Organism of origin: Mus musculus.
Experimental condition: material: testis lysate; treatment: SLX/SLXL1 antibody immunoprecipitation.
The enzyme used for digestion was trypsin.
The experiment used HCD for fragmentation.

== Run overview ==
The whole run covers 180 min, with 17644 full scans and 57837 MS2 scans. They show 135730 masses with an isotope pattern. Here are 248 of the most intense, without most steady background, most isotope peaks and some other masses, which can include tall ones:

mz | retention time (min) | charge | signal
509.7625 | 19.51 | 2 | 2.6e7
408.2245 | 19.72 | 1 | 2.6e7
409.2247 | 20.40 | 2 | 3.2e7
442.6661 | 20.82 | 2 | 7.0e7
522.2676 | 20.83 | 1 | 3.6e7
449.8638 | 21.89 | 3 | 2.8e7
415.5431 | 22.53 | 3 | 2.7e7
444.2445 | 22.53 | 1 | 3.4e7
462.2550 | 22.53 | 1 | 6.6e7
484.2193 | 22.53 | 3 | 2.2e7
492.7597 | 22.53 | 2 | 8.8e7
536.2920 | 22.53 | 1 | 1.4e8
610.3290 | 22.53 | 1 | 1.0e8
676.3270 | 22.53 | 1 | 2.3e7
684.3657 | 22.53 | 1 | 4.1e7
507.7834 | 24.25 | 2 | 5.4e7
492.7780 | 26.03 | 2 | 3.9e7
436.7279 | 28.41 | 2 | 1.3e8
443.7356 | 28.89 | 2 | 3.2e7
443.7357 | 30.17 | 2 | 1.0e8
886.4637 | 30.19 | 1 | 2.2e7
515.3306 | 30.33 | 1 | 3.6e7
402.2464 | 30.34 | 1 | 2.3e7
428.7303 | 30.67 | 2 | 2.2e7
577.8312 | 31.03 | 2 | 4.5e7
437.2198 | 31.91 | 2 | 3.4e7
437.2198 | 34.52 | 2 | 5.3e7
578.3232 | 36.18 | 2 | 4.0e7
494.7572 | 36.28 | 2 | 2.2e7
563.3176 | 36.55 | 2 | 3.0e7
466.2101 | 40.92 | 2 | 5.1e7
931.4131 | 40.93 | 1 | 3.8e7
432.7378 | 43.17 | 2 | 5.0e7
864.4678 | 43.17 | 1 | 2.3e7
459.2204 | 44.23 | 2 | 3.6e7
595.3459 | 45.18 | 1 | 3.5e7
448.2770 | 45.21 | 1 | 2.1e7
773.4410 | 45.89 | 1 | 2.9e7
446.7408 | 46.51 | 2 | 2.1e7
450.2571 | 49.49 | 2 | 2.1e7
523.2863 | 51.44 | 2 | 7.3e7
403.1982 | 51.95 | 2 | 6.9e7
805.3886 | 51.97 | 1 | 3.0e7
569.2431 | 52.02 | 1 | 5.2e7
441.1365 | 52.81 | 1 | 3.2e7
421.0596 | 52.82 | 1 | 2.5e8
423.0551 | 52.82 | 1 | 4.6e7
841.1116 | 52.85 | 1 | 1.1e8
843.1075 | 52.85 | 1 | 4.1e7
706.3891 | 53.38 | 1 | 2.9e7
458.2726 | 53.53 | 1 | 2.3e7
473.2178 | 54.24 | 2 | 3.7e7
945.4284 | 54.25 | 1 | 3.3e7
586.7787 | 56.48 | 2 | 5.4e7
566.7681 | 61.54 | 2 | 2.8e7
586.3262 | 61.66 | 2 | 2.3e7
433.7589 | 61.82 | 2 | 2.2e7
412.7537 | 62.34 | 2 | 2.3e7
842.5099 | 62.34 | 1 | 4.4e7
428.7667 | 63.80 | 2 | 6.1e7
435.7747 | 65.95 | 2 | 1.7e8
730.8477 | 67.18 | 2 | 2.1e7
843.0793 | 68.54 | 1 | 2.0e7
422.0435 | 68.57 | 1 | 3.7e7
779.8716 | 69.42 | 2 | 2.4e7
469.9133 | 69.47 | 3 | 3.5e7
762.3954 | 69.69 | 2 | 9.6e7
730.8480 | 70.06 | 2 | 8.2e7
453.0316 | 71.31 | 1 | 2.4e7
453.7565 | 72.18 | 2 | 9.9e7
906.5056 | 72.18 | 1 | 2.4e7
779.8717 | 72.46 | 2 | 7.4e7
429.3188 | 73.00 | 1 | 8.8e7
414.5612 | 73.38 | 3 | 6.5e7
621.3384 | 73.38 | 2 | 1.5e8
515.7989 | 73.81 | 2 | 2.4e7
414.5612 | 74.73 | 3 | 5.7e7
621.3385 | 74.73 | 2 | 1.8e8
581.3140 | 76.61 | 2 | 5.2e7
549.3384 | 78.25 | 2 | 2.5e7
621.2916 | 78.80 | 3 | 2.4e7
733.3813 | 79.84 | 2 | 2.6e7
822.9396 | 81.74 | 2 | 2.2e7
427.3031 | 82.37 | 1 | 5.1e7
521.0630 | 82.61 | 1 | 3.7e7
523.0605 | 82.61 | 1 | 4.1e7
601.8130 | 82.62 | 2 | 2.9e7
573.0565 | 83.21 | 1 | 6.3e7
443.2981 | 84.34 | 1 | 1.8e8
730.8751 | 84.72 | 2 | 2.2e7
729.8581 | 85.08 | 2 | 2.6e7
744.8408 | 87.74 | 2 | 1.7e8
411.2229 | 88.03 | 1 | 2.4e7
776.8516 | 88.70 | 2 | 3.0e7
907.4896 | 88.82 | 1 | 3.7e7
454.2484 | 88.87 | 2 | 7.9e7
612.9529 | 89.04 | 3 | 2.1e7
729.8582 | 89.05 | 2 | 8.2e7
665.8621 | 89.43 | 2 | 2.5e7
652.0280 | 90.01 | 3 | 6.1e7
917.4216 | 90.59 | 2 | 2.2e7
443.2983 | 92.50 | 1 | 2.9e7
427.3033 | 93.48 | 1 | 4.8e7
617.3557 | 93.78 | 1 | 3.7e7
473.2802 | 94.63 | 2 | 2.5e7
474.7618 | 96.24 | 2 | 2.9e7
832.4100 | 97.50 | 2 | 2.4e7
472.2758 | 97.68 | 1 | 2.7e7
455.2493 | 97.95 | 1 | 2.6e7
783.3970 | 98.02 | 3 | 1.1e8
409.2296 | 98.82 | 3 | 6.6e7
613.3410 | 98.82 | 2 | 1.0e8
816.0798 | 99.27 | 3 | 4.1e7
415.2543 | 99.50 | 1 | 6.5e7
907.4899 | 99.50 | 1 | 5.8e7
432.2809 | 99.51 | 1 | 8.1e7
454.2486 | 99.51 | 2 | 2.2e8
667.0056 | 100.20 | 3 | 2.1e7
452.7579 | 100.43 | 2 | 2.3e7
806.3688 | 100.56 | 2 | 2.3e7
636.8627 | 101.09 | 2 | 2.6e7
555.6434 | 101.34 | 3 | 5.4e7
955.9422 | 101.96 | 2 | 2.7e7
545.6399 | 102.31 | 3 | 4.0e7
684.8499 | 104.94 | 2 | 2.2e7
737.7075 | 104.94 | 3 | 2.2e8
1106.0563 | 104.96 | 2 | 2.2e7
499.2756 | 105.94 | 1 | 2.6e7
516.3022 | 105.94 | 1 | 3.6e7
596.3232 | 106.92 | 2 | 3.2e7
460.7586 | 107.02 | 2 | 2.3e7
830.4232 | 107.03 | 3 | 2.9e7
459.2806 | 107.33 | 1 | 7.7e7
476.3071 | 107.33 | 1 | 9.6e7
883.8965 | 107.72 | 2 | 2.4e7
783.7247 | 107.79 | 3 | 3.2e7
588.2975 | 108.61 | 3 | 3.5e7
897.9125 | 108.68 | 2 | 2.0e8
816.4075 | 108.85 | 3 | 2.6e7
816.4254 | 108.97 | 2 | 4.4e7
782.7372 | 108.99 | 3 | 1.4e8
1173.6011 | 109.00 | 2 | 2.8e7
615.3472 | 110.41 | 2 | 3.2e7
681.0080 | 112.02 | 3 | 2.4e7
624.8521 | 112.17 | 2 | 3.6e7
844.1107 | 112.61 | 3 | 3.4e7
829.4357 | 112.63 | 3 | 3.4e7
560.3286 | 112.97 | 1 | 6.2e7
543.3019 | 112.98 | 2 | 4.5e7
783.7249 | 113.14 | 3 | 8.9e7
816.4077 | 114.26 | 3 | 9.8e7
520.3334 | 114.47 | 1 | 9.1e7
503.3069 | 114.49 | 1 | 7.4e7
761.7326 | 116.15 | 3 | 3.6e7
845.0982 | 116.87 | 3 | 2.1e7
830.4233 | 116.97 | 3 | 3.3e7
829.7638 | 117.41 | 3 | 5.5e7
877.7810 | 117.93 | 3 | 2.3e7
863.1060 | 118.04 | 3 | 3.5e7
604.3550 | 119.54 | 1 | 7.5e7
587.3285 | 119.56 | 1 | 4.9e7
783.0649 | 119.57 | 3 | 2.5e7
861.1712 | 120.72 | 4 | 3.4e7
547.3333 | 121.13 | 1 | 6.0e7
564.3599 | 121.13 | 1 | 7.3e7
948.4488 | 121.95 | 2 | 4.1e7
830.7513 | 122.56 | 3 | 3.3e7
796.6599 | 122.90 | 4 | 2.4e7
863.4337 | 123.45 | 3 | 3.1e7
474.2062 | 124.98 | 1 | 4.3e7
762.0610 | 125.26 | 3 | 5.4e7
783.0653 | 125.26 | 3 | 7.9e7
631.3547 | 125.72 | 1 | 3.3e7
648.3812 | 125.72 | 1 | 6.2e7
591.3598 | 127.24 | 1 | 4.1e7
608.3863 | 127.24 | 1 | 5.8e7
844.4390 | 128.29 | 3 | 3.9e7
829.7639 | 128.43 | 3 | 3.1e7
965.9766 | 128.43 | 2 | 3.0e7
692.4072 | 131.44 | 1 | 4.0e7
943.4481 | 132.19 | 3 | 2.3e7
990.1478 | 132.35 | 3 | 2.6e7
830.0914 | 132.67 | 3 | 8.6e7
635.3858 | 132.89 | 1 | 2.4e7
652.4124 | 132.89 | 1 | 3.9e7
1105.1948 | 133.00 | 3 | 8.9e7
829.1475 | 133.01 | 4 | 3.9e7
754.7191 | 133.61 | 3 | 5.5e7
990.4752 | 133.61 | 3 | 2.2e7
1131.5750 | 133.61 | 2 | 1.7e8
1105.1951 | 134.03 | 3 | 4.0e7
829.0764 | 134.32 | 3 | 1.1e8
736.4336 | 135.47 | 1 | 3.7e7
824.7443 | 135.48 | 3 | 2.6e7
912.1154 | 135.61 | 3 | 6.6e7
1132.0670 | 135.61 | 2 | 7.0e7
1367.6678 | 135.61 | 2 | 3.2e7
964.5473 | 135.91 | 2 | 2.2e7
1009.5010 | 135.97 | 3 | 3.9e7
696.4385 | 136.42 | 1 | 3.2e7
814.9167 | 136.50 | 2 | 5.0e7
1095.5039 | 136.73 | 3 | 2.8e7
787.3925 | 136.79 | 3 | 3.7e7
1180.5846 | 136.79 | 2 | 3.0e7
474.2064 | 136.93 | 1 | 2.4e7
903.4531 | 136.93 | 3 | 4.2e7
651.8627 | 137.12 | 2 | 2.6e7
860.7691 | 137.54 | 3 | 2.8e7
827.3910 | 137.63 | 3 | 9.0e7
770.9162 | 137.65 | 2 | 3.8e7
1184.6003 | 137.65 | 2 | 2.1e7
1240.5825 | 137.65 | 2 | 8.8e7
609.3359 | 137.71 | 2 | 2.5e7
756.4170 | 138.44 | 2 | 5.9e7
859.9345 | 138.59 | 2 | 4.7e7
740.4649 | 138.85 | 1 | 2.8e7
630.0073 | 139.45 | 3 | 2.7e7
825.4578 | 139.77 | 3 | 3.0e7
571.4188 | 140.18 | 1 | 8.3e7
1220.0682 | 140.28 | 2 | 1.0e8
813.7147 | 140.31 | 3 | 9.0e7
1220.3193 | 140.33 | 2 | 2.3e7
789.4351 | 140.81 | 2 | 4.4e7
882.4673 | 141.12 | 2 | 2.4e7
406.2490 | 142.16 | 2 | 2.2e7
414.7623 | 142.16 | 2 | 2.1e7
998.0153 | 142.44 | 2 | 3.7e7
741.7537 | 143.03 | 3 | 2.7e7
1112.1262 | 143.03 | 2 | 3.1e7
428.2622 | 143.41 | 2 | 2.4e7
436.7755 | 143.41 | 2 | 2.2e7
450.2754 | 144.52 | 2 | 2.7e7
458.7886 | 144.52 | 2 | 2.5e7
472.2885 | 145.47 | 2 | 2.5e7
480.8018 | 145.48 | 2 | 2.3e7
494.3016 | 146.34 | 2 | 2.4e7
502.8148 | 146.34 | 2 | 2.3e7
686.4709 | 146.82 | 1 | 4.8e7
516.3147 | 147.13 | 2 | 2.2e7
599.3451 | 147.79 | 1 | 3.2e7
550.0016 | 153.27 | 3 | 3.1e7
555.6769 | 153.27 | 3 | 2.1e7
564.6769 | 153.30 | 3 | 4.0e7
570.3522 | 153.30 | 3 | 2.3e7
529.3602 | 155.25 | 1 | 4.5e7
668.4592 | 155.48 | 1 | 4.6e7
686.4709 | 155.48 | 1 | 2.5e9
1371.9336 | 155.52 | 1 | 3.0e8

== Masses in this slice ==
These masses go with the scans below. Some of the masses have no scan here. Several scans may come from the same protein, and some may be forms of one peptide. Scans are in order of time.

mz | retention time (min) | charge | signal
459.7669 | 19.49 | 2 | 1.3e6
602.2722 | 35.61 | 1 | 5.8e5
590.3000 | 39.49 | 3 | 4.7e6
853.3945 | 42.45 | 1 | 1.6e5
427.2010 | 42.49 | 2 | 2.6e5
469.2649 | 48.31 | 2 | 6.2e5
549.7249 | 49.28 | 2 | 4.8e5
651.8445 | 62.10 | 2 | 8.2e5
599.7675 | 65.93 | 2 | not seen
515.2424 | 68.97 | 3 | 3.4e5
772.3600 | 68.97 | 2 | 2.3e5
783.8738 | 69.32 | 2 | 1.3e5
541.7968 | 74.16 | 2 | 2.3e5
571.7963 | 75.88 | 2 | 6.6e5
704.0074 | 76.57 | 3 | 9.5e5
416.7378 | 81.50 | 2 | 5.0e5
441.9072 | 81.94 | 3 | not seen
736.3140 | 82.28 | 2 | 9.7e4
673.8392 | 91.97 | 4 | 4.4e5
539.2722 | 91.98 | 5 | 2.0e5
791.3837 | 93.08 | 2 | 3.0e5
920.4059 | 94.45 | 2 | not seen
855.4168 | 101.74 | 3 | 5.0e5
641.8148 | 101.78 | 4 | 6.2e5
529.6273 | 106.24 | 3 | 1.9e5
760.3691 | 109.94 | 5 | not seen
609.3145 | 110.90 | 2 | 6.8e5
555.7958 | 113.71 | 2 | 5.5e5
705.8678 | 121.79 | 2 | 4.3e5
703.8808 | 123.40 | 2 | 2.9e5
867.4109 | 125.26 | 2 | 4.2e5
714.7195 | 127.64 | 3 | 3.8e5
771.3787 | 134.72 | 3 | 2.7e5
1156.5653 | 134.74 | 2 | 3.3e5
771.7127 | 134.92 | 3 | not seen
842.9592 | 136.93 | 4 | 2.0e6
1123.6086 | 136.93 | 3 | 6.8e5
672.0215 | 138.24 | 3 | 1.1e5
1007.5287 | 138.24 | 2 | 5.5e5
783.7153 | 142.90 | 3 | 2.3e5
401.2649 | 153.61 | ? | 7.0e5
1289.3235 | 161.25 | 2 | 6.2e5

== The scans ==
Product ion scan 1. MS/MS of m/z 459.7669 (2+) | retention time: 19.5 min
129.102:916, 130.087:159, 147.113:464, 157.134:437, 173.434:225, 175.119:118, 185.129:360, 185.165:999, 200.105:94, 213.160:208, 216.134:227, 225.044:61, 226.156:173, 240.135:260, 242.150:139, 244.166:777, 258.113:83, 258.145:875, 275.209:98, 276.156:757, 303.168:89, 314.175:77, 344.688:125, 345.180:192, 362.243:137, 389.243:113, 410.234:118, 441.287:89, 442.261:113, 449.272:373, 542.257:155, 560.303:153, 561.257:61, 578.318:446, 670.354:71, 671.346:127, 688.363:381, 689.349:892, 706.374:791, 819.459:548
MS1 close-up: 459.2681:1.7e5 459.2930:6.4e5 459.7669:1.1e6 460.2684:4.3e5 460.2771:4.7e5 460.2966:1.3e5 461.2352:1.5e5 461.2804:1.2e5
Best hit: VLQESSKK [very high, 99%]
From: Spermatogenesis-associated protein 24 (Spata24, Q6P926)
Matched peaks: a2 at 185.165, y1-18 at 129.102, y6-17 at 689.349, y6 at 706.374, y7 at 819.459, y1 at 147.113, y5 at 578.318, y6-18 at 688.363, y4 at 449.272, y4-18^2 at 216.134, b2 at 213.160, y6-17^2 at 345.180, y1-17 at 130.087, y5-18 at 560.303, int(LQ) at 242.150, y3 at 362.243, y6-18^2 at 344.688, y7^2 at 410.234, y2 at 275.209, int(SSK) at 303.168

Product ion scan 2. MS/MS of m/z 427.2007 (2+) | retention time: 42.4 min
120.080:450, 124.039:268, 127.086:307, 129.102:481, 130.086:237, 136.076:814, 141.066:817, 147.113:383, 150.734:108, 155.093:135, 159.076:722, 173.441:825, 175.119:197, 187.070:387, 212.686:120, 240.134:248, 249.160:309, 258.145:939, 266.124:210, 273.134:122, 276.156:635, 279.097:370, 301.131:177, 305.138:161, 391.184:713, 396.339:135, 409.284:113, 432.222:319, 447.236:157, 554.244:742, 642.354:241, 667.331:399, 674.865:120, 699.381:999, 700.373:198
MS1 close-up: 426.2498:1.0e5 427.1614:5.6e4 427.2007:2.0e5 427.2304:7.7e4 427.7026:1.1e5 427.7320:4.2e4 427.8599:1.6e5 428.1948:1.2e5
Best hit: GELYDEK [very high, 99%]
From: Dual specificity testis-specific protein kinase 1 (Tesk1, O70146)
Matched peaks: y2-18 at 258.145, immonium Y at 136.076, y4 at 554.244, a2 at 159.076, y3 at 391.184, y2 at 276.156, y1-18 at 129.102, y5 at 667.331, b2 at 187.070, y1 at 147.113, int(YD) at 279.097, y1-17 at 130.086

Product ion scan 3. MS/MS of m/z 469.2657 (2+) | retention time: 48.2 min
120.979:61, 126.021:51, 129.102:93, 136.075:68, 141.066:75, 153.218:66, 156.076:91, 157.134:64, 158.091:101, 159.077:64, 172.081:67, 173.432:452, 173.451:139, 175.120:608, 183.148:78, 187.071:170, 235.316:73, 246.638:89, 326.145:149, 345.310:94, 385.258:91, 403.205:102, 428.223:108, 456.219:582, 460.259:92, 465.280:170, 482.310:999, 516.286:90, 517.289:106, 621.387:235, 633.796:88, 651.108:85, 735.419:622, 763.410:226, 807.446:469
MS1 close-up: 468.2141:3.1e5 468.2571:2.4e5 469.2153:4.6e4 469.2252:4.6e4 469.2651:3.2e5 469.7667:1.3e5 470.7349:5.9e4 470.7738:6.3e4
Best hit: [Acetyl]-AGERPPLR [high, 90%]
From: Dual specificity testis-specific protein kinase 1 (Tesk1, O70146)
Matched peaks: y4 at 482.310, a7 at 735.419, y1 at 175.120, b4 at 456.219, y7-17 at 807.446, y5-17 at 621.387, b7 at 763.410, int(GE) at 187.071, y4-17 at 465.280, y1-17 at 158.091, precursor-18^2 at 460.259, y3 at 385.258, int(GE-28) at 159.077

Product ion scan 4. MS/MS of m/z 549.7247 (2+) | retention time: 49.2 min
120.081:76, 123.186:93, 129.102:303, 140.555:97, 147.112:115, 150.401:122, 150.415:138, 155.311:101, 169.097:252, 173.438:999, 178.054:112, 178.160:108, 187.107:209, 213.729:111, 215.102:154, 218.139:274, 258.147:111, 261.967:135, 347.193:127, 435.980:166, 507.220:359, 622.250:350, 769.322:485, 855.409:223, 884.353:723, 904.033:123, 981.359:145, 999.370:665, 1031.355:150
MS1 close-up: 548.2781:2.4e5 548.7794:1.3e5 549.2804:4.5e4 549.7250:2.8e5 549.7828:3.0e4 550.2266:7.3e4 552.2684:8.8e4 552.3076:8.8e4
Best hit: VDDFDC[Carbamidomethyl]AEK [very high, 99%]
From: Dual specificity testis-specific protein kinase 1 (Tesk1, O70146)
Matched peaks: y7 at 884.353, y8 at 999.370, y6 at 769.322, y4 at 507.220, y5 at 622.250, y1-18 at 129.102, a2 at 187.107, b2 at 215.102, y8-18 at 981.359, y3 at 347.193, y1 at 147.112, y2-18 at 258.147, immonium F at 120.081

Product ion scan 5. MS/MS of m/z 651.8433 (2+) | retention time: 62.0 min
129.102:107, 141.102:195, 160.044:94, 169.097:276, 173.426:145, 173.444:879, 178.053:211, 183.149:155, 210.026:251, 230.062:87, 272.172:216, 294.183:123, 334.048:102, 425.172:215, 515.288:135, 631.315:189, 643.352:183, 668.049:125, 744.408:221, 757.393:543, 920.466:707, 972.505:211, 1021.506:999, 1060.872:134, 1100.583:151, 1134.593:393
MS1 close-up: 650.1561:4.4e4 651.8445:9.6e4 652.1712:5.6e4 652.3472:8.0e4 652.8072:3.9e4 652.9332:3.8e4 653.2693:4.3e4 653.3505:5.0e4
Best hit: APLTYNQGSVPR [very high, 99%]
From: Dual specificity testis-specific protein kinase 1 (Tesk1, O70146)
Matched peaks: y9 at 1021.506, y8 at 920.466, y7 at 757.393, y10 at 1134.593, b2 at 169.097, y2 at 272.172, a2 at 141.102, y6 at 643.352, y5 at 515.288

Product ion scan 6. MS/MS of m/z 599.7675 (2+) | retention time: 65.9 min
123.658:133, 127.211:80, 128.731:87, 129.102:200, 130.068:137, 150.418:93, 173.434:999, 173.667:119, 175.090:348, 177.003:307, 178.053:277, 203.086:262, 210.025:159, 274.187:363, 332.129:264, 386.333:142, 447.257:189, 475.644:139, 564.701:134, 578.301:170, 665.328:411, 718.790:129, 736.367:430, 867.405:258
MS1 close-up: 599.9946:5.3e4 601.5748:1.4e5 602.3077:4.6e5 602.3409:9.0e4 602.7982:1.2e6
Best hit: MAEMASMGVGSK [very high, 99%]
From: Pleckstrin homology domain containing, family G (with RhoGef domain) member 4 (Plekhg4, A0A1L1SU27)
Matched peaks: y8 at 736.367, y7 at 665.328, a2 at 175.090, b3 at 332.129, b2 at 203.086, y9 at 867.405, y1-18 at 129.102, y5 at 447.257, y6 at 578.301

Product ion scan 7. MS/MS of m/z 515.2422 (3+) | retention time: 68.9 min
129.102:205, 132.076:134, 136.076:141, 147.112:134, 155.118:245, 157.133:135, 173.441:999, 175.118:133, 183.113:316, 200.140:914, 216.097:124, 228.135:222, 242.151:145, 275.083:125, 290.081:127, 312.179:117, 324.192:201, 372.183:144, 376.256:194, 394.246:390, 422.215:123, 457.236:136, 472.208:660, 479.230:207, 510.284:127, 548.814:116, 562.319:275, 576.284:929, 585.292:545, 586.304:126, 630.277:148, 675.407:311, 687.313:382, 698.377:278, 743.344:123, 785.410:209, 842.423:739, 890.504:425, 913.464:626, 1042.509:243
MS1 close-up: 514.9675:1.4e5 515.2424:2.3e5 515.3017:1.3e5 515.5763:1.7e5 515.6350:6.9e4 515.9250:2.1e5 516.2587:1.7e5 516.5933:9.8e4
Best hit: NLNC[Carbamidomethyl]EAGSLLC[Carbamidomethyl]HR [very high, 99%]
From: Dual specificity testis-specific protein kinase 1 (Tesk1, O70146)
Matched peaks: a2 at 200.140, y7 at 842.423, y3 at 472.208, y8 at 913.464, y4 at 585.292, y5 at 698.377, y9 at 1042.509, b2 at 228.135, y6 at 785.410, y8^2 at 457.236, y1 at 175.118, int(C[Carbamidomethyl]E) at 290.081, int(NC[Carbamidomethyl]) at 275.083, int(AGS) at 216.097, y2 at 312.179

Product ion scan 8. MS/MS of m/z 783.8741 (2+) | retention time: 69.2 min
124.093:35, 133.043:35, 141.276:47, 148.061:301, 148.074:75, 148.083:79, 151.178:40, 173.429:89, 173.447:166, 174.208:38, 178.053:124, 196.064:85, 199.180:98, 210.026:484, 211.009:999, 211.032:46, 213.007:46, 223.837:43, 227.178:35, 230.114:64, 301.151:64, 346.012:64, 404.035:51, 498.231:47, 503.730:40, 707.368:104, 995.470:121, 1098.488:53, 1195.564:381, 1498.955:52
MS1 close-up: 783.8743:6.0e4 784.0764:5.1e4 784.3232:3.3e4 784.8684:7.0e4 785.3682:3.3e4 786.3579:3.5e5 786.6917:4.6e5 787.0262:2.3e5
Best hit: SAAAAPGSEVSFTESR [high, 90%]
From: Zinc finger protein 608 (Znf608, Q56A10)
Matched peaks: y11 at 1195.564, b4 at 301.151, b3 at 230.114, y10 at 1098.488

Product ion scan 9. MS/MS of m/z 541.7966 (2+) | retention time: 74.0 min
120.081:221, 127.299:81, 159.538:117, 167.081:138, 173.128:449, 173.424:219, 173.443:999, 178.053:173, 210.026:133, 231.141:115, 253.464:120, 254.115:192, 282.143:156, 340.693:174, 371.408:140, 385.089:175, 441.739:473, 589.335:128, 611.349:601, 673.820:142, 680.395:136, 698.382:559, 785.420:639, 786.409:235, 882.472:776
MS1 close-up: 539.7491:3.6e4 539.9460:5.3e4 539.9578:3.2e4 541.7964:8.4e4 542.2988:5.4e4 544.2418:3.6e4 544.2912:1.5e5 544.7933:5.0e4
Best hit: SLPSSPELPR [high, 90%]
From: Dual specificity testis-specific protein kinase 1 (Tesk1, O70146)
Matched peaks: y8 at 882.472, y7 at 785.420, y5 at 611.349, y6 at 698.382, y8^2 at 441.739, a2 at 173.128, y6-18^2 at 340.693

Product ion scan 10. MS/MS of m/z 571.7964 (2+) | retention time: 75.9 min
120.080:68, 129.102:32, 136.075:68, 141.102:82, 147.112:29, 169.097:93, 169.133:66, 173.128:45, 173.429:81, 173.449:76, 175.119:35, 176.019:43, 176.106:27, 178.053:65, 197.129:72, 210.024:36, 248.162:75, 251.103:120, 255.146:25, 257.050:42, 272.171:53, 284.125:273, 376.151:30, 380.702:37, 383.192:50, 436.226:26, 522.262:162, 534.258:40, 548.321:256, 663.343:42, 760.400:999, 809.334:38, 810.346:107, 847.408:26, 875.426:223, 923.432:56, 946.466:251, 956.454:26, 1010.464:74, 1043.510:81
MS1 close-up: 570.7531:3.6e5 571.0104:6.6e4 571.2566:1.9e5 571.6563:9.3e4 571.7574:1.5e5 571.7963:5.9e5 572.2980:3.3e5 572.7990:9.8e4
Best hit: VPADPDYLPR [very high, 99%]
From: Dual specificity testis-specific protein kinase 1 (Tesk1, O70146)
Matched peaks: y6 at 760.400, int(PAD) at 284.125, y4 at 548.321, y8 at 946.466, y7 at 875.426, y9^2 at 522.262, int(PA) at 169.097, int(PA-28) at 141.102, y9 at 1043.510, b2 at 197.129, immonium Y at 136.075, a2 at 169.133, y2 at 272.171, b4 at 383.192, y5 at 663.343, y6^2 at 380.702, y1 at 175.119, int(PDY) at 376.151, y2-17 at 255.146

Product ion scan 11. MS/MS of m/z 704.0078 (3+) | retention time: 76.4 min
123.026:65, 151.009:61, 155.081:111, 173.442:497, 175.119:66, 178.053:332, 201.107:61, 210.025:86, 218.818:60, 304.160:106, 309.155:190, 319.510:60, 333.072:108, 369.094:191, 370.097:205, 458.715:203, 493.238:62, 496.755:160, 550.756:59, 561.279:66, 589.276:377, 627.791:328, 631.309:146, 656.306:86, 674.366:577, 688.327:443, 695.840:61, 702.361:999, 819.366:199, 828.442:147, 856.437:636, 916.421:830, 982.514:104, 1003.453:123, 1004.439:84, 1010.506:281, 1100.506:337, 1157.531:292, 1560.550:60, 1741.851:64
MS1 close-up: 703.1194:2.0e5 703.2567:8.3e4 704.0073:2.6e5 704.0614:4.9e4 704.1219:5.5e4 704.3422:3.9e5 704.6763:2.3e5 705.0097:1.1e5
Best hit: RMETALPGPGPSPMGPTEER [very high, 99%]
From: Dual specificity testis-specific protein kinase 1 (Tesk1, O70146)
Matched peaks: b6 at 702.361, y8 at 916.421, b8 at 856.437, a6 at 674.366, y6 at 688.327, b5 at 589.276, y10 at 1100.506, y12^2 at 627.791, y11 at 1157.531, b10 at 1010.506, y8^2 at 458.715, y7 at 819.366, int(PGPG) at 309.155, b10-18^2 at 496.755, a8 at 828.442, y5 at 631.309, y9 at 1003.453, int(PG) at 155.081, y2 at 304.160, a10 at 982.514, y13^2 at 656.306, a5 at 561.279, y1 at 175.119, int(PGPGPS) at 493.238, y10^2 at 550.756

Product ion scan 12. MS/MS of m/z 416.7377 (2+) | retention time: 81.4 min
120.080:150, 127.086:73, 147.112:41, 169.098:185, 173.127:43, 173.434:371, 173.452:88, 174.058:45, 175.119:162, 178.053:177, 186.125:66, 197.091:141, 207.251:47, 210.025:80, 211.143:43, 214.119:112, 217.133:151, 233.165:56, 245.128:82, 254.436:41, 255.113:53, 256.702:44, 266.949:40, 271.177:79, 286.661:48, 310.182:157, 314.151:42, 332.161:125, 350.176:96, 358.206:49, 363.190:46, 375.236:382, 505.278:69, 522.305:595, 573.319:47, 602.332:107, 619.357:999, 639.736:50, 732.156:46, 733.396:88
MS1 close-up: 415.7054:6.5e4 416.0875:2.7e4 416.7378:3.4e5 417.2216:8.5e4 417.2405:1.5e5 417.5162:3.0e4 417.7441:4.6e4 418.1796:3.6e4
Best hit: VNPFSLR [very high, 99%]
From: Dual specificity testis-specific protein kinase 1 (Tesk1, O70146)
Matched peaks: y5 at 619.357, y4 at 522.305, y3 at 375.236, y1 at 175.119, y5^2 at 310.182, int(PF-28) at 217.133, immonium F at 120.080, b2-17 at 197.091, int(PFS) at 332.161, b2 at 214.119, y5-17 at 602.332, y6 at 733.396, int(PF) at 245.128, y2-17 at 271.177, y4-17 at 505.278, a2 at 186.125, y3-17 at 358.206, int(PFS-18) at 314.151

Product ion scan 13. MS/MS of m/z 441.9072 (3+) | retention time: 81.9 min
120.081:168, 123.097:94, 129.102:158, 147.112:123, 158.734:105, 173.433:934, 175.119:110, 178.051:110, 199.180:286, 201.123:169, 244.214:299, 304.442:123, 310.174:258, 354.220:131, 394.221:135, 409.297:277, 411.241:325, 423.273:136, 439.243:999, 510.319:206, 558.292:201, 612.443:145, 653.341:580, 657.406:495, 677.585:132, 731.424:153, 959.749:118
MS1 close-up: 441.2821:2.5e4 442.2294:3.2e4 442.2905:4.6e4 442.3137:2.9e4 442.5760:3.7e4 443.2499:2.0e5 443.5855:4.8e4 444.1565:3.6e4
Best hit: RGPAGVDIFTYK [high, 90%]
From: Pleckstrin homology domain containing, family G (with RhoGef domain) member 4 (Plekhg4, A0A1L1SU27)
Matched peaks: b5 at 439.243, b7 at 653.341, y2 at 310.174, y4 at 558.292, immonium F at 120.081, y1-18 at 129.102, y1 at 147.112

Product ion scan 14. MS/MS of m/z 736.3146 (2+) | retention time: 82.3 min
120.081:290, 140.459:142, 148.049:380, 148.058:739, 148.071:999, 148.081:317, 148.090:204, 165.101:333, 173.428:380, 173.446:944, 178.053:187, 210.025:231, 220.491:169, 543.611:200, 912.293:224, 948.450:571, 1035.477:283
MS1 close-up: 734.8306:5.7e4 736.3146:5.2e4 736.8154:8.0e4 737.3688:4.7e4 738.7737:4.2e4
Best hit: FC[Carbamidomethyl]ESPTSDLEMR [low, 60%]
From: Zinc finger protein 608 (Znf608, Q56A10), if the peptide is right
Matched peaks: y8 at 948.450, immonium F at 120.081, y9 at 1035.477

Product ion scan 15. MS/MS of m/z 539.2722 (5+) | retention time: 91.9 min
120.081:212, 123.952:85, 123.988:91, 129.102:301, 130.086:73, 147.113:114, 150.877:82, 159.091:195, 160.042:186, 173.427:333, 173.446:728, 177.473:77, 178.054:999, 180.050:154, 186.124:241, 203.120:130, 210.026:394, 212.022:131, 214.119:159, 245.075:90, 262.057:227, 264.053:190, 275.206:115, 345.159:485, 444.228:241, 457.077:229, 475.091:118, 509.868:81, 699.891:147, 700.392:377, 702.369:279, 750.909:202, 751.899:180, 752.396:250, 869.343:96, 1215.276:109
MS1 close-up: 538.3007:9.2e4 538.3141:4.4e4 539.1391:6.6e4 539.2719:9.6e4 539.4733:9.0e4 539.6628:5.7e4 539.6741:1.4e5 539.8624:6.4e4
Best hit: NVMVLQDENFVSKEEFHEIEKK [high, 90%]
From: Spermatogenesis-associated protein 24 (Spata24, Q6P926)
Matched peaks: b3 at 345.159, y1-18 at 129.102, y11^2 at 702.369, y12^2 isotope at 752.396, a2 at 186.124, b4 at 444.228, immonium F at 120.081, y12^2 at 751.899, b2 at 214.119, y2 at 275.206, y1 at 147.113, y1-17 at 130.086

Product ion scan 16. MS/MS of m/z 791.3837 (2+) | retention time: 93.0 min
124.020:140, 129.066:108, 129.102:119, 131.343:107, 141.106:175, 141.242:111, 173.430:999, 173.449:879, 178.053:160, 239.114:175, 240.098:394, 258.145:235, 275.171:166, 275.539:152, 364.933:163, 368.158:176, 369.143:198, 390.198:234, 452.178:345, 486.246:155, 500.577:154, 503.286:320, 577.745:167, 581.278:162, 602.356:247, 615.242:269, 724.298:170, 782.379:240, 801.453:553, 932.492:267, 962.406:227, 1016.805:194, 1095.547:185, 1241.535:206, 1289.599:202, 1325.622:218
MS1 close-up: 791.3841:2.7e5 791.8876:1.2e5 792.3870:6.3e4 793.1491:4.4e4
Best hit: QQETYMAQVLDQK [very high, 99%]
From: Spermatogenesis-associated protein 24 (Spata24, Q6P926)
Matched peaks: y7 at 801.453, b2-17 at 240.098, y4 at 503.286, y8 at 932.492, y5 at 602.356, precursor-18^2 at 782.379, y2-17 at 258.145, y3 at 390.198, b8-18 at 962.406, y11 at 1325.622, b11-18 at 1289.599, b3-17 at 369.143, y9 at 1095.547, b3-18 at 368.158, b2-18 at 239.114, y2 at 275.171, y1-18 at 129.102

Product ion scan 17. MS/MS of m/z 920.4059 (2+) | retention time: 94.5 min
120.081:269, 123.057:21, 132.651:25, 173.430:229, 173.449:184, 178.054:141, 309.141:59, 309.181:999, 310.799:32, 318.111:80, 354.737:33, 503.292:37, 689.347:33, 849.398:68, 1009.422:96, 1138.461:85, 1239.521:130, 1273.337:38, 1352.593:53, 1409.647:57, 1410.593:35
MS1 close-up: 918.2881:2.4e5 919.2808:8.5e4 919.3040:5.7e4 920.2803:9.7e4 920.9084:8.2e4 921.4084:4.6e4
Best hit: MADLGLTEC[Carbamidomethyl]C[Carbamidomethyl]GESQLR [very high, 99%]
From: Pleckstrin homology domain containing, family G (with RhoGef domain) member 4 (Plekhg4, A0A1L1SU27)
Matched peaks: y10 at 1239.521, y8 at 1009.422, y9 at 1138.461, b3 at 318.111, y7 at 849.398, y11 at 1352.593, y4 at 503.292, y6 at 689.347

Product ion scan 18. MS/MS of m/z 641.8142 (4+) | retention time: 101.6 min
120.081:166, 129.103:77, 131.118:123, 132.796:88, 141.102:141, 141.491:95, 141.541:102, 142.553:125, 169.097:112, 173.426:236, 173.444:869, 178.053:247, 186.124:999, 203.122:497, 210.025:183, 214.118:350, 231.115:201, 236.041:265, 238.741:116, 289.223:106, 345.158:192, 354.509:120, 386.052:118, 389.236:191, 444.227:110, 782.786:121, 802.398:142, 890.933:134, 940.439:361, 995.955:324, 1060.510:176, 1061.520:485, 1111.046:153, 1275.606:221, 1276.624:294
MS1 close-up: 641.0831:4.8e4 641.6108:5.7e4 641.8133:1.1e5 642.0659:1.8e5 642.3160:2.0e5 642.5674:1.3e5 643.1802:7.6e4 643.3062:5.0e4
Against scan 15, the neutral mass is about 128.10 Da lighter. The peaks in common include scan 15's b2, b3 and b4.
Best hit: NVMVLQDENFVSKEEFHEIEK [high, 90%]
From: Spermatogenesis-associated protein 24 (Spata24, Q6P926)
Matched peaks: a2 at 186.124, y15^2 at 940.439, b2 at 214.118, y16-17^2 at 995.955, y10 at 1275.606, b3 at 345.158, y3 at 389.236, y8 at 1060.510, immonium F at 120.081, y6 at 802.398, b4 at 444.227, y1-18 at 129.103

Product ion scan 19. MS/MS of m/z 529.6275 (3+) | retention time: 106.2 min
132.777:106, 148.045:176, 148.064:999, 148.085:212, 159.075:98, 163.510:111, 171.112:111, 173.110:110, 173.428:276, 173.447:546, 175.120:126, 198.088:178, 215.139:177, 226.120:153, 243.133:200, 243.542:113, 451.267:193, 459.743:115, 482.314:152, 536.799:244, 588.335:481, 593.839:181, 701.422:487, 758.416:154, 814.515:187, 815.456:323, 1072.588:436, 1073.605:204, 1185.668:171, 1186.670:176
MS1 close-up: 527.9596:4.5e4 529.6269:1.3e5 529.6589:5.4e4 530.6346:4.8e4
Best hit: ASGSVLGSLNLHLYR [very high, 99%]
From: Pleckstrin homology domain containing, family G (with RhoGef domain) member 4 (Plekhg4, A0A1L1SU27)
Matched peaks: y5 at 701.422, y4 at 588.335, y9 at 1072.588, y6 at 815.456, y9^2 at 536.799, y3 at 451.267, b3-18 at 198.088, y10 isotope at 1186.670, y10 at 1185.668, y14^2 at 758.416, y1 at 175.120, int(LG) at 171.112, b2 at 159.075

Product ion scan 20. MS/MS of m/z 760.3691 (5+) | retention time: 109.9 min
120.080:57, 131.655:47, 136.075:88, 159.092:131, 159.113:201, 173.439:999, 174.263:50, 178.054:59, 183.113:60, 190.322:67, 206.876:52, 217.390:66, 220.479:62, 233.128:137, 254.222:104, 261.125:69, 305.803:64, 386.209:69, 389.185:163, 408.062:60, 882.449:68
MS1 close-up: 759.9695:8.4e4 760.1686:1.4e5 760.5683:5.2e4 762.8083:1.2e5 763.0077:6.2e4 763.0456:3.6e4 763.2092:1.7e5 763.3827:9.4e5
Best hit: unidentified

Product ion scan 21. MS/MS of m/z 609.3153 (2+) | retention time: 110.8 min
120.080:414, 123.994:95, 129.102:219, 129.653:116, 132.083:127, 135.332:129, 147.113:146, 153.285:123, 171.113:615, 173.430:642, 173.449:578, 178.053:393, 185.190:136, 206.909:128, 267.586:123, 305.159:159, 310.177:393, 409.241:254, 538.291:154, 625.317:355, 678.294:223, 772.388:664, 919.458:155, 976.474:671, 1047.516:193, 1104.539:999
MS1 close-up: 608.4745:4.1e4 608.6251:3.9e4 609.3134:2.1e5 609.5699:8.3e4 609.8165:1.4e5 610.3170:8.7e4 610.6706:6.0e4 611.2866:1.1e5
Best hit: IGAGFFSEVYK [very high, 99%]
From: Dual specificity testis-specific protein kinase 1 (Tesk1, O70146)
Matched peaks: y10 at 1104.539, y8 at 976.474, y6 at 772.388, b2 at 171.113, immonium F at 120.080, y2 at 310.177, y5 at 625.317, y3 at 409.241, y1-18 at 129.102, y9 at 1047.516, y7 at 919.458, y4 at 538.291, y1 at 147.113

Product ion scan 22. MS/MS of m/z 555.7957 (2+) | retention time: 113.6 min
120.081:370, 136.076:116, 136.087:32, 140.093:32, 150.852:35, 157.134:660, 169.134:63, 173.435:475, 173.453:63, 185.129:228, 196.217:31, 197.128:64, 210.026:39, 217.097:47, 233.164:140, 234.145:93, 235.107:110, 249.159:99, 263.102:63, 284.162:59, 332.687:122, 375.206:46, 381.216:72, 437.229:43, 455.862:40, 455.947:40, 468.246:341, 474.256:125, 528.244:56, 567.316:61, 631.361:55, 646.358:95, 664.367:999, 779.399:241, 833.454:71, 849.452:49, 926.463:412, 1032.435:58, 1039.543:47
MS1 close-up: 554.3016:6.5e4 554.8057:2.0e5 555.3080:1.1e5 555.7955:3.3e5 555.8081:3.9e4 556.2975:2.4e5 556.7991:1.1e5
Best hit: ALFDPVSFSK [very high, 99%]
From: ADP/ATP translocase 4 (Slc25a31, Q3V132)
Matched peaks: y6 at 664.367, a2 at 157.134, y8 at 926.463, immonium F at 120.081, y4 at 468.246, y7 at 779.399, b2 at 185.129, y6^2 at 332.687, int(SF) at 235.107, y6-18 at 646.358, y2 at 234.145, y3 at 381.216, int(PV) at 197.128, int(FD) at 263.102, int(PV-28) at 169.134, y5 at 567.316, y5^2 at 284.162, int(SF-18) at 217.097, y9 at 1039.543

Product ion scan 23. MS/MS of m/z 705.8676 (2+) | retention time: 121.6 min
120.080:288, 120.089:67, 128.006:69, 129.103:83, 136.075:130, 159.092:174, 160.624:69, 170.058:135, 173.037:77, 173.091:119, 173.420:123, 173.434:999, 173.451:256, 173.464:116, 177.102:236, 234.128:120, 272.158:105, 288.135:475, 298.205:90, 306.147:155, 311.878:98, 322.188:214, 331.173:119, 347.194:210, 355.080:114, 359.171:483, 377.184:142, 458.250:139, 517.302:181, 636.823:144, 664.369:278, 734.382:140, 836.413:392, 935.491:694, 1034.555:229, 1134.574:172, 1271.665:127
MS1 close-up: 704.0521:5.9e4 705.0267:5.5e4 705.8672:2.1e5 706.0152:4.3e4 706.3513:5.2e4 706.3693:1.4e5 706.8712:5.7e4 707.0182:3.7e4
Best hit: GFTAVVGDFGLAEK [very high, 99%]
From: Dual specificity testis-specific protein kinase 1 (Tesk1, O70146)
Matched peaks: y9 at 935.491, b4-18 at 359.171, b3-18 at 288.135, y8 at 836.413, immonium F at 120.080, y6 at 664.369, a2 at 177.102, y10 at 1034.555, y3 at 347.194, y5 at 517.302, b3 at 306.147, b4 at 377.184, int(TA) at 173.091, y1-18 at 129.103

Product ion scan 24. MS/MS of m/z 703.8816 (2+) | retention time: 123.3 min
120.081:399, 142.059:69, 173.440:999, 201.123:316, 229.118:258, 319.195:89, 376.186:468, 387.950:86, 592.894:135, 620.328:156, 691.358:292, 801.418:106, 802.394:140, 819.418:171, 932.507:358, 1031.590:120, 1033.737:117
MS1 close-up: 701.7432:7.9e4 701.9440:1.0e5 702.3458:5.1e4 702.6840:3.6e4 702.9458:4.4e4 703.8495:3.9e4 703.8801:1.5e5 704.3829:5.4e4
Best hit: DLFVLQASDVATK [very high, 99%]
From: Pleckstrin homology domain containing, family G (with RhoGef domain) member 4 (Plekhg4, A0A1L1SU27)
Matched peaks: b3 at 376.186, immonium F at 120.081, y9 at 932.507, a2 at 201.123, y7 at 691.358, b2 at 229.118, y8 at 819.418, y6 at 620.328, y8-17 at 802.394, y10 at 1031.590, y8-18 at 801.418, y3 at 319.195

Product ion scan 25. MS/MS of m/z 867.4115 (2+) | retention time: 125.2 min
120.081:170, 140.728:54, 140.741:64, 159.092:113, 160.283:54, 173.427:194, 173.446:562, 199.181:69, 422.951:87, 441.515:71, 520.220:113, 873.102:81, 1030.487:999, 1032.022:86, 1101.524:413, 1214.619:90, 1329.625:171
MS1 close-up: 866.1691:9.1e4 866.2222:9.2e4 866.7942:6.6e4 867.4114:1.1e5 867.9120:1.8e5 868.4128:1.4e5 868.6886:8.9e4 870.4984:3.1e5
Best hit: AFWDIAPSEEAINDR [high, 90%]
From: Pleckstrin homology domain containing, family G (with RhoGef domain) member 4 (Plekhg4, A0A1L1SU27)
Matched peaks: y9 at 1030.487, y10 at 1101.524, y12 at 1329.625, immonium F at 120.081, b4 at 520.220, immonium W at 159.092, y11 at 1214.619

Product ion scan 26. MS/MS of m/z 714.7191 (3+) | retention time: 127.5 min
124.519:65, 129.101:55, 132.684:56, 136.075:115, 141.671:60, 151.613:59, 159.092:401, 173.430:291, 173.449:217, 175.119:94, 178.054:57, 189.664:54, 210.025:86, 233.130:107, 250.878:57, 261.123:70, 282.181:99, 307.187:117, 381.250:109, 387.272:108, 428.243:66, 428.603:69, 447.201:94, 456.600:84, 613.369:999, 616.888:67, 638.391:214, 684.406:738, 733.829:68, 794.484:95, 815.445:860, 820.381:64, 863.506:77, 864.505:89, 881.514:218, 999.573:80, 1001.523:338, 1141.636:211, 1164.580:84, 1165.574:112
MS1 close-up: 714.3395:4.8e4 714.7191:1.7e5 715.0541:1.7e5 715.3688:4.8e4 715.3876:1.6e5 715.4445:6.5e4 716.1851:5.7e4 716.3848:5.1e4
Best hit: KEPLAVVGSPYWMAPEVLR [very high, 99%]
From: Dual specificity testis-specific protein kinase 1 (Tesk1, O70146)
Matched peaks: y5 at 613.369, y7 at 815.445, y6 at 684.406, immonium W at 159.092, y8 at 1001.523, b9 at 881.514, b6 at 638.391, b11 at 1141.636, y5^2 at 307.187, immonium Y at 136.075, y9 isotope at 1165.574, int(PLAV) at 381.250, y3 at 387.272, int(PY-28) at 233.130, int(PLA) at 282.181, b8 at 794.484, y1 at 175.119, int(PYW) at 447.201, y9 at 1164.580, b9-18 at 863.506, int(PY) at 261.123

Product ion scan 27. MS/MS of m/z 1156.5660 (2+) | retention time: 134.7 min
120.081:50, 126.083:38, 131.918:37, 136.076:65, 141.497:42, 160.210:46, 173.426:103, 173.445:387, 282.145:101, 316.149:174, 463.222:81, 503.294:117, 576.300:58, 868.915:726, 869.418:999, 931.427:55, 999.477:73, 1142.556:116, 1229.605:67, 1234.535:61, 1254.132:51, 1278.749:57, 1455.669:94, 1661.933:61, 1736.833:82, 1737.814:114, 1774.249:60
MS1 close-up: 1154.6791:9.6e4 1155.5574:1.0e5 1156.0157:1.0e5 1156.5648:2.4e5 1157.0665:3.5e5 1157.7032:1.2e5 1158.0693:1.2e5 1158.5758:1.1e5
Best hit: SDLFLPPSPESPPSWGDNLTR [high, 90%]
From: Dual specificity testis-specific protein kinase 1 (Tesk1, O70146)
Matched peaks: y16^2 isotope at 869.418, y16^2 at 868.915, b3 at 316.149, y4 at 503.294, y10 at 1142.556, int(PPS) at 282.145, y13 at 1455.669, y16 at 1736.833, b4 at 463.222, y11 at 1229.605, b5 at 576.300, y8-17 at 931.427, immonium F at 120.081

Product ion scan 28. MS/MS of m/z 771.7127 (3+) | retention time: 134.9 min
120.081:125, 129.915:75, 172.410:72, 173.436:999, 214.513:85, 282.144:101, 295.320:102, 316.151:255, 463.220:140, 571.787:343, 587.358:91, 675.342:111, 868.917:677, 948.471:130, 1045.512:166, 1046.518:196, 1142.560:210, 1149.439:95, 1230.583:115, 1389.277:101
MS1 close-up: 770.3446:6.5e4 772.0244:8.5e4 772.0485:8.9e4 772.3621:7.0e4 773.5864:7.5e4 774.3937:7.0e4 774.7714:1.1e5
Best hit: SDLFLPPSPESPPSWGDNLTR via the M+1 peak [high, 90%]
From: Dual specificity testis-specific protein kinase 1 (Tesk1, O70146)
Matched peaks: y16^2 at 868.917, y10^2 at 571.787, b3 at 316.151, y10 at 1142.560, y9 isotope at 1046.518, y9 at 1045.512, b4 at 463.220, immonium F at 120.081, y6 at 675.342, int(PPS) at 282.144

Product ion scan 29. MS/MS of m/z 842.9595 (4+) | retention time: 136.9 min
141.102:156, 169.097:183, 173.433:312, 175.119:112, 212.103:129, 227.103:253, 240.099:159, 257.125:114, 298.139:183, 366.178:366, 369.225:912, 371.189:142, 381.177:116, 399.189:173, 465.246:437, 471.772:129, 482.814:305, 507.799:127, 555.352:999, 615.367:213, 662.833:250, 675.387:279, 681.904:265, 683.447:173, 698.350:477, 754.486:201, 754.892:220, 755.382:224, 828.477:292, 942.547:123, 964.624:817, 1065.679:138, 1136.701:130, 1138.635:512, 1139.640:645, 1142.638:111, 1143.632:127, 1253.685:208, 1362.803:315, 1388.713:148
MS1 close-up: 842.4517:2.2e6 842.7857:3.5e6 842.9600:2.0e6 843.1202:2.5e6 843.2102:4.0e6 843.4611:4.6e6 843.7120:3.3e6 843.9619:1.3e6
Best hit: APFTEITQHLEQILEQQPEATPLAKPPLTK [high, 90%]
From: Dual specificity testis-specific protein kinase 1 (Tesk1, O70146)
Matched peaks: y5 at 555.352, y9 at 964.624, b12^2 at 698.350, y13 at 1362.803, y9^2 at 482.814, y13^2 at 681.904, int(PE) at 227.103, b13^2 at 754.892, y7 at 754.486, b2 at 169.097, int(PEA) at 298.139, y6 at 683.447, int(PEAT) at 399.189, a2 at 141.102, y10 at 1065.679, y11 at 1136.701, int(QQ) at 257.125
Looks chimeric with: DLHVPIPAVAEMNPNVNVFVPPR, 3+, precursor 842.45. Ions: y1 at 175.119, b3 at 366.178, y3 at 369.225, b4 at 465.246, y5 at 615.367, b6 at 675.387, y7 at 828.477, b9 at 942.547, y10 at 1138.635

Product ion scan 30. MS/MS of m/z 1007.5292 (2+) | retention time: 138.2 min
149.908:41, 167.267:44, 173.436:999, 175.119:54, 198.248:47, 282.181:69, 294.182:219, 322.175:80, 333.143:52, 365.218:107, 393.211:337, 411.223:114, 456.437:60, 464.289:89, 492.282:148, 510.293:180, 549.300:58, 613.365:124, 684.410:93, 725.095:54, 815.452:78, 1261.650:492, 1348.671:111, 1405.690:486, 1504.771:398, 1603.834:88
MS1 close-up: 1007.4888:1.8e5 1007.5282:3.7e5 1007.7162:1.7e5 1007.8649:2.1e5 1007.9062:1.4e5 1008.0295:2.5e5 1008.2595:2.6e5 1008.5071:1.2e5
Relative to scan 26, this peptide measures about 128.09 Da lighter. The peaks in common include scan 26's y1, y5, y6 and y7. Shifted by that mass: scan 26's b6 to 510.293 (b5 here).
Best hit: EPLAVVGSPYWMAPEVLR [very high, 99%]
From: Dual specificity testis-specific protein kinase 1 (Tesk1, O70146)
Matched peaks: y10 at 1261.650, y12 at 1405.690, y13 at 1504.771, b4-18 at 393.211, b5 at 510.293, b5-18 at 492.282, y5 at 613.365, b4 at 411.223, y11 at 1348.671, y6 at 684.410, y14 at 1603.834, b3-18 at 322.175, y7 at 815.452, int(PLA) at 282.181, y1 at 175.119

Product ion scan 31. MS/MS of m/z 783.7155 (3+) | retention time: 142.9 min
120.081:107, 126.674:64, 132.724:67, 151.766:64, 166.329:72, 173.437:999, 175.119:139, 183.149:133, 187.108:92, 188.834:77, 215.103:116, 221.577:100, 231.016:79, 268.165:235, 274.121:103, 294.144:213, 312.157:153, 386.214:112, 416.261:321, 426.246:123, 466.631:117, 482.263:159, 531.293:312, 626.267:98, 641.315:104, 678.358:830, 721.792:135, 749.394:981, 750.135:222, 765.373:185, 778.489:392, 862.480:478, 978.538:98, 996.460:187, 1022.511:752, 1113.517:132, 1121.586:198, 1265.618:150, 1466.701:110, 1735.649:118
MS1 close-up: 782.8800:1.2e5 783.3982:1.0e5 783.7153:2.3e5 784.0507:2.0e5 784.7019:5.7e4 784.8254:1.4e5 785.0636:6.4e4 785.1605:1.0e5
Best hit: [Acetyl]-ATPLGWSQGGSGSVC[Carbamidomethyl]LAFDQLR [very high, 99%]
From: Spermatogenesis-associated protein 24 (Spata24, Q6P926)
Matched peaks: y6 at 749.394, y5 at 678.358, y8 at 1022.511, y7 at 862.480, y3 at 416.261, y4 at 531.293, int(PLG) at 268.165, b3-18 at 294.144, y9 at 1121.586, b5 at 482.263, b3 at 312.157, y11 at 1265.618, y1 at 175.119, b2 at 215.103, y14 at 1466.701, immonium F at 120.081, int(WS) at 274.121, a2 at 187.108

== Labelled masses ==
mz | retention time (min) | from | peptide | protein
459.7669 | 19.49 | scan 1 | VLQESSKK | Spata24
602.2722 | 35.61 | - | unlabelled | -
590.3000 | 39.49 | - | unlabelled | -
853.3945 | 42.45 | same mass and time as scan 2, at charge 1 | GELYDEK | Tesk1
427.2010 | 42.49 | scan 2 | GELYDEK | Tesk1
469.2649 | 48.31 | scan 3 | [Acetyl]-AGERPPLR | Tesk1
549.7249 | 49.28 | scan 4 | VDDFDC[Carbamidomethyl]AEK | Tesk1
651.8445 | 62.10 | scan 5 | APLTYNQGSVPR | Tesk1
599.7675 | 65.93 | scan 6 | MAEMASMGVGSK | Plekhg4
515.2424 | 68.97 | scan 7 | NLNC[Carbamidomethyl]EAGSLLC[Carbamidomethyl]HR | Tesk1
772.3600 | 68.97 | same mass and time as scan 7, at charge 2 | NLNC[Carbamidomethyl]EAGSLLC[Carbamidomethyl]HR | Tesk1
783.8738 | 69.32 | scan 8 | SAAAAPGSEVSFTESR | Znf608
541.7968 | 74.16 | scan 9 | SLPSSPELPR | Tesk1
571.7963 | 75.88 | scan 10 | VPADPDYLPR | Tesk1
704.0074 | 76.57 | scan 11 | RMETALPGPGPSPMGPTEER | Tesk1
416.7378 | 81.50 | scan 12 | VNPFSLR | Tesk1
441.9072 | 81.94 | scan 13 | RGPAGVDIFTYK | Plekhg4
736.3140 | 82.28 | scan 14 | FC[Carbamidomethyl]ESPTSDLEMR (uncertain) | Znf608, if the peptide is right
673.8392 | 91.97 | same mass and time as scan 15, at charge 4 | NVMVLQDENFVSKEEFHEIEKK | Spata24
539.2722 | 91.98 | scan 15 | NVMVLQDENFVSKEEFHEIEKK | Spata24
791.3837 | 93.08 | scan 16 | QQETYMAQVLDQK | Spata24
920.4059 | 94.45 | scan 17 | MADLGLTEC[Carbamidomethyl]C[Carbamidomethyl]GESQLR | Plekhg4
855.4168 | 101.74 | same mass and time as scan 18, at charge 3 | NVMVLQDENFVSKEEFHEIEK | Spata24
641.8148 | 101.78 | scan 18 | NVMVLQDENFVSKEEFHEIEK | Spata24
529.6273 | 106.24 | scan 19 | ASGSVLGSLNLHLYR | Plekhg4
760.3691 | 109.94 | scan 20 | unlabelled | -
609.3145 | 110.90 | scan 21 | IGAGFFSEVYK | Tesk1
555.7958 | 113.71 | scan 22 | ALFDPVSFSK | Slc25a31
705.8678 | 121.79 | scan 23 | GFTAVVGDFGLAEK | Tesk1
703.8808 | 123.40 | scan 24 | DLFVLQASDVATK | Plekhg4
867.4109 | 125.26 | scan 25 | AFWDIAPSEEAINDR | Plekhg4
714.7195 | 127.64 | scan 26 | KEPLAVVGSPYWMAPEVLR | Tesk1
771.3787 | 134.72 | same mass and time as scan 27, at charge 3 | SDLFLPPSPESPPSWGDNLTR | Tesk1
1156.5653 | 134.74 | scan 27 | SDLFLPPSPESPPSWGDNLTR | Tesk1
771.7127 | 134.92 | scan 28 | SDLFLPPSPESPPSWGDNLTR via the M+1 peak | Tesk1
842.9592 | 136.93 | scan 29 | APFTEITQHLEQILEQQPEATPLAKPPLTK | Tesk1
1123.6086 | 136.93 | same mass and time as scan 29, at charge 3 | APFTEITQHLEQILEQQPEATPLAKPPLTK | Tesk1
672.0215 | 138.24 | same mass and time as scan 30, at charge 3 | EPLAVVGSPYWMAPEVLR | Tesk1
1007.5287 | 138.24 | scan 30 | EPLAVVGSPYWMAPEVLR | Tesk1
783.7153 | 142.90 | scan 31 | [Acetyl]-ATPLGWSQGGSGSVC[Carbamidomethyl]LAFDQLR | Spata24
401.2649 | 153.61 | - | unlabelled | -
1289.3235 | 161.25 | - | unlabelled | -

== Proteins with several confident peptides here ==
- Scans 1, 15, 16, 18 and 31: 5 peptides of Spermatogenesis-associated protein 24 (Spata24, Q6P926). These scans cover residues 2-23, 38-59, 113-120 and 174-186 of its 205 residues.
- Scans 2, 3, 4, 5, 7, 9, 10, 11, 12, 21, 23, 26, 27, 28, 29 and 30: 15 peptides of Dual specificity testis-specific protein kinase 1 (Tesk1, O70146). These scans cover residues 2-9, 49-68, 184-197, 207-232, 249-258, 297-338, 357-384, 439-468 and 597-609 of its 627 residues.
- Scans 6, 13, 17, 19, 24 and 25: 6 peptides of Pleckstrin homology domain containing, family G (with RhoGef domain) member 4 (Plekhg4, A0A1L1SU27). These scans cover residues 989-1000, 1005-1020, 1032-1044, 1067-1093 and 1133-1147 of its 1217 residues.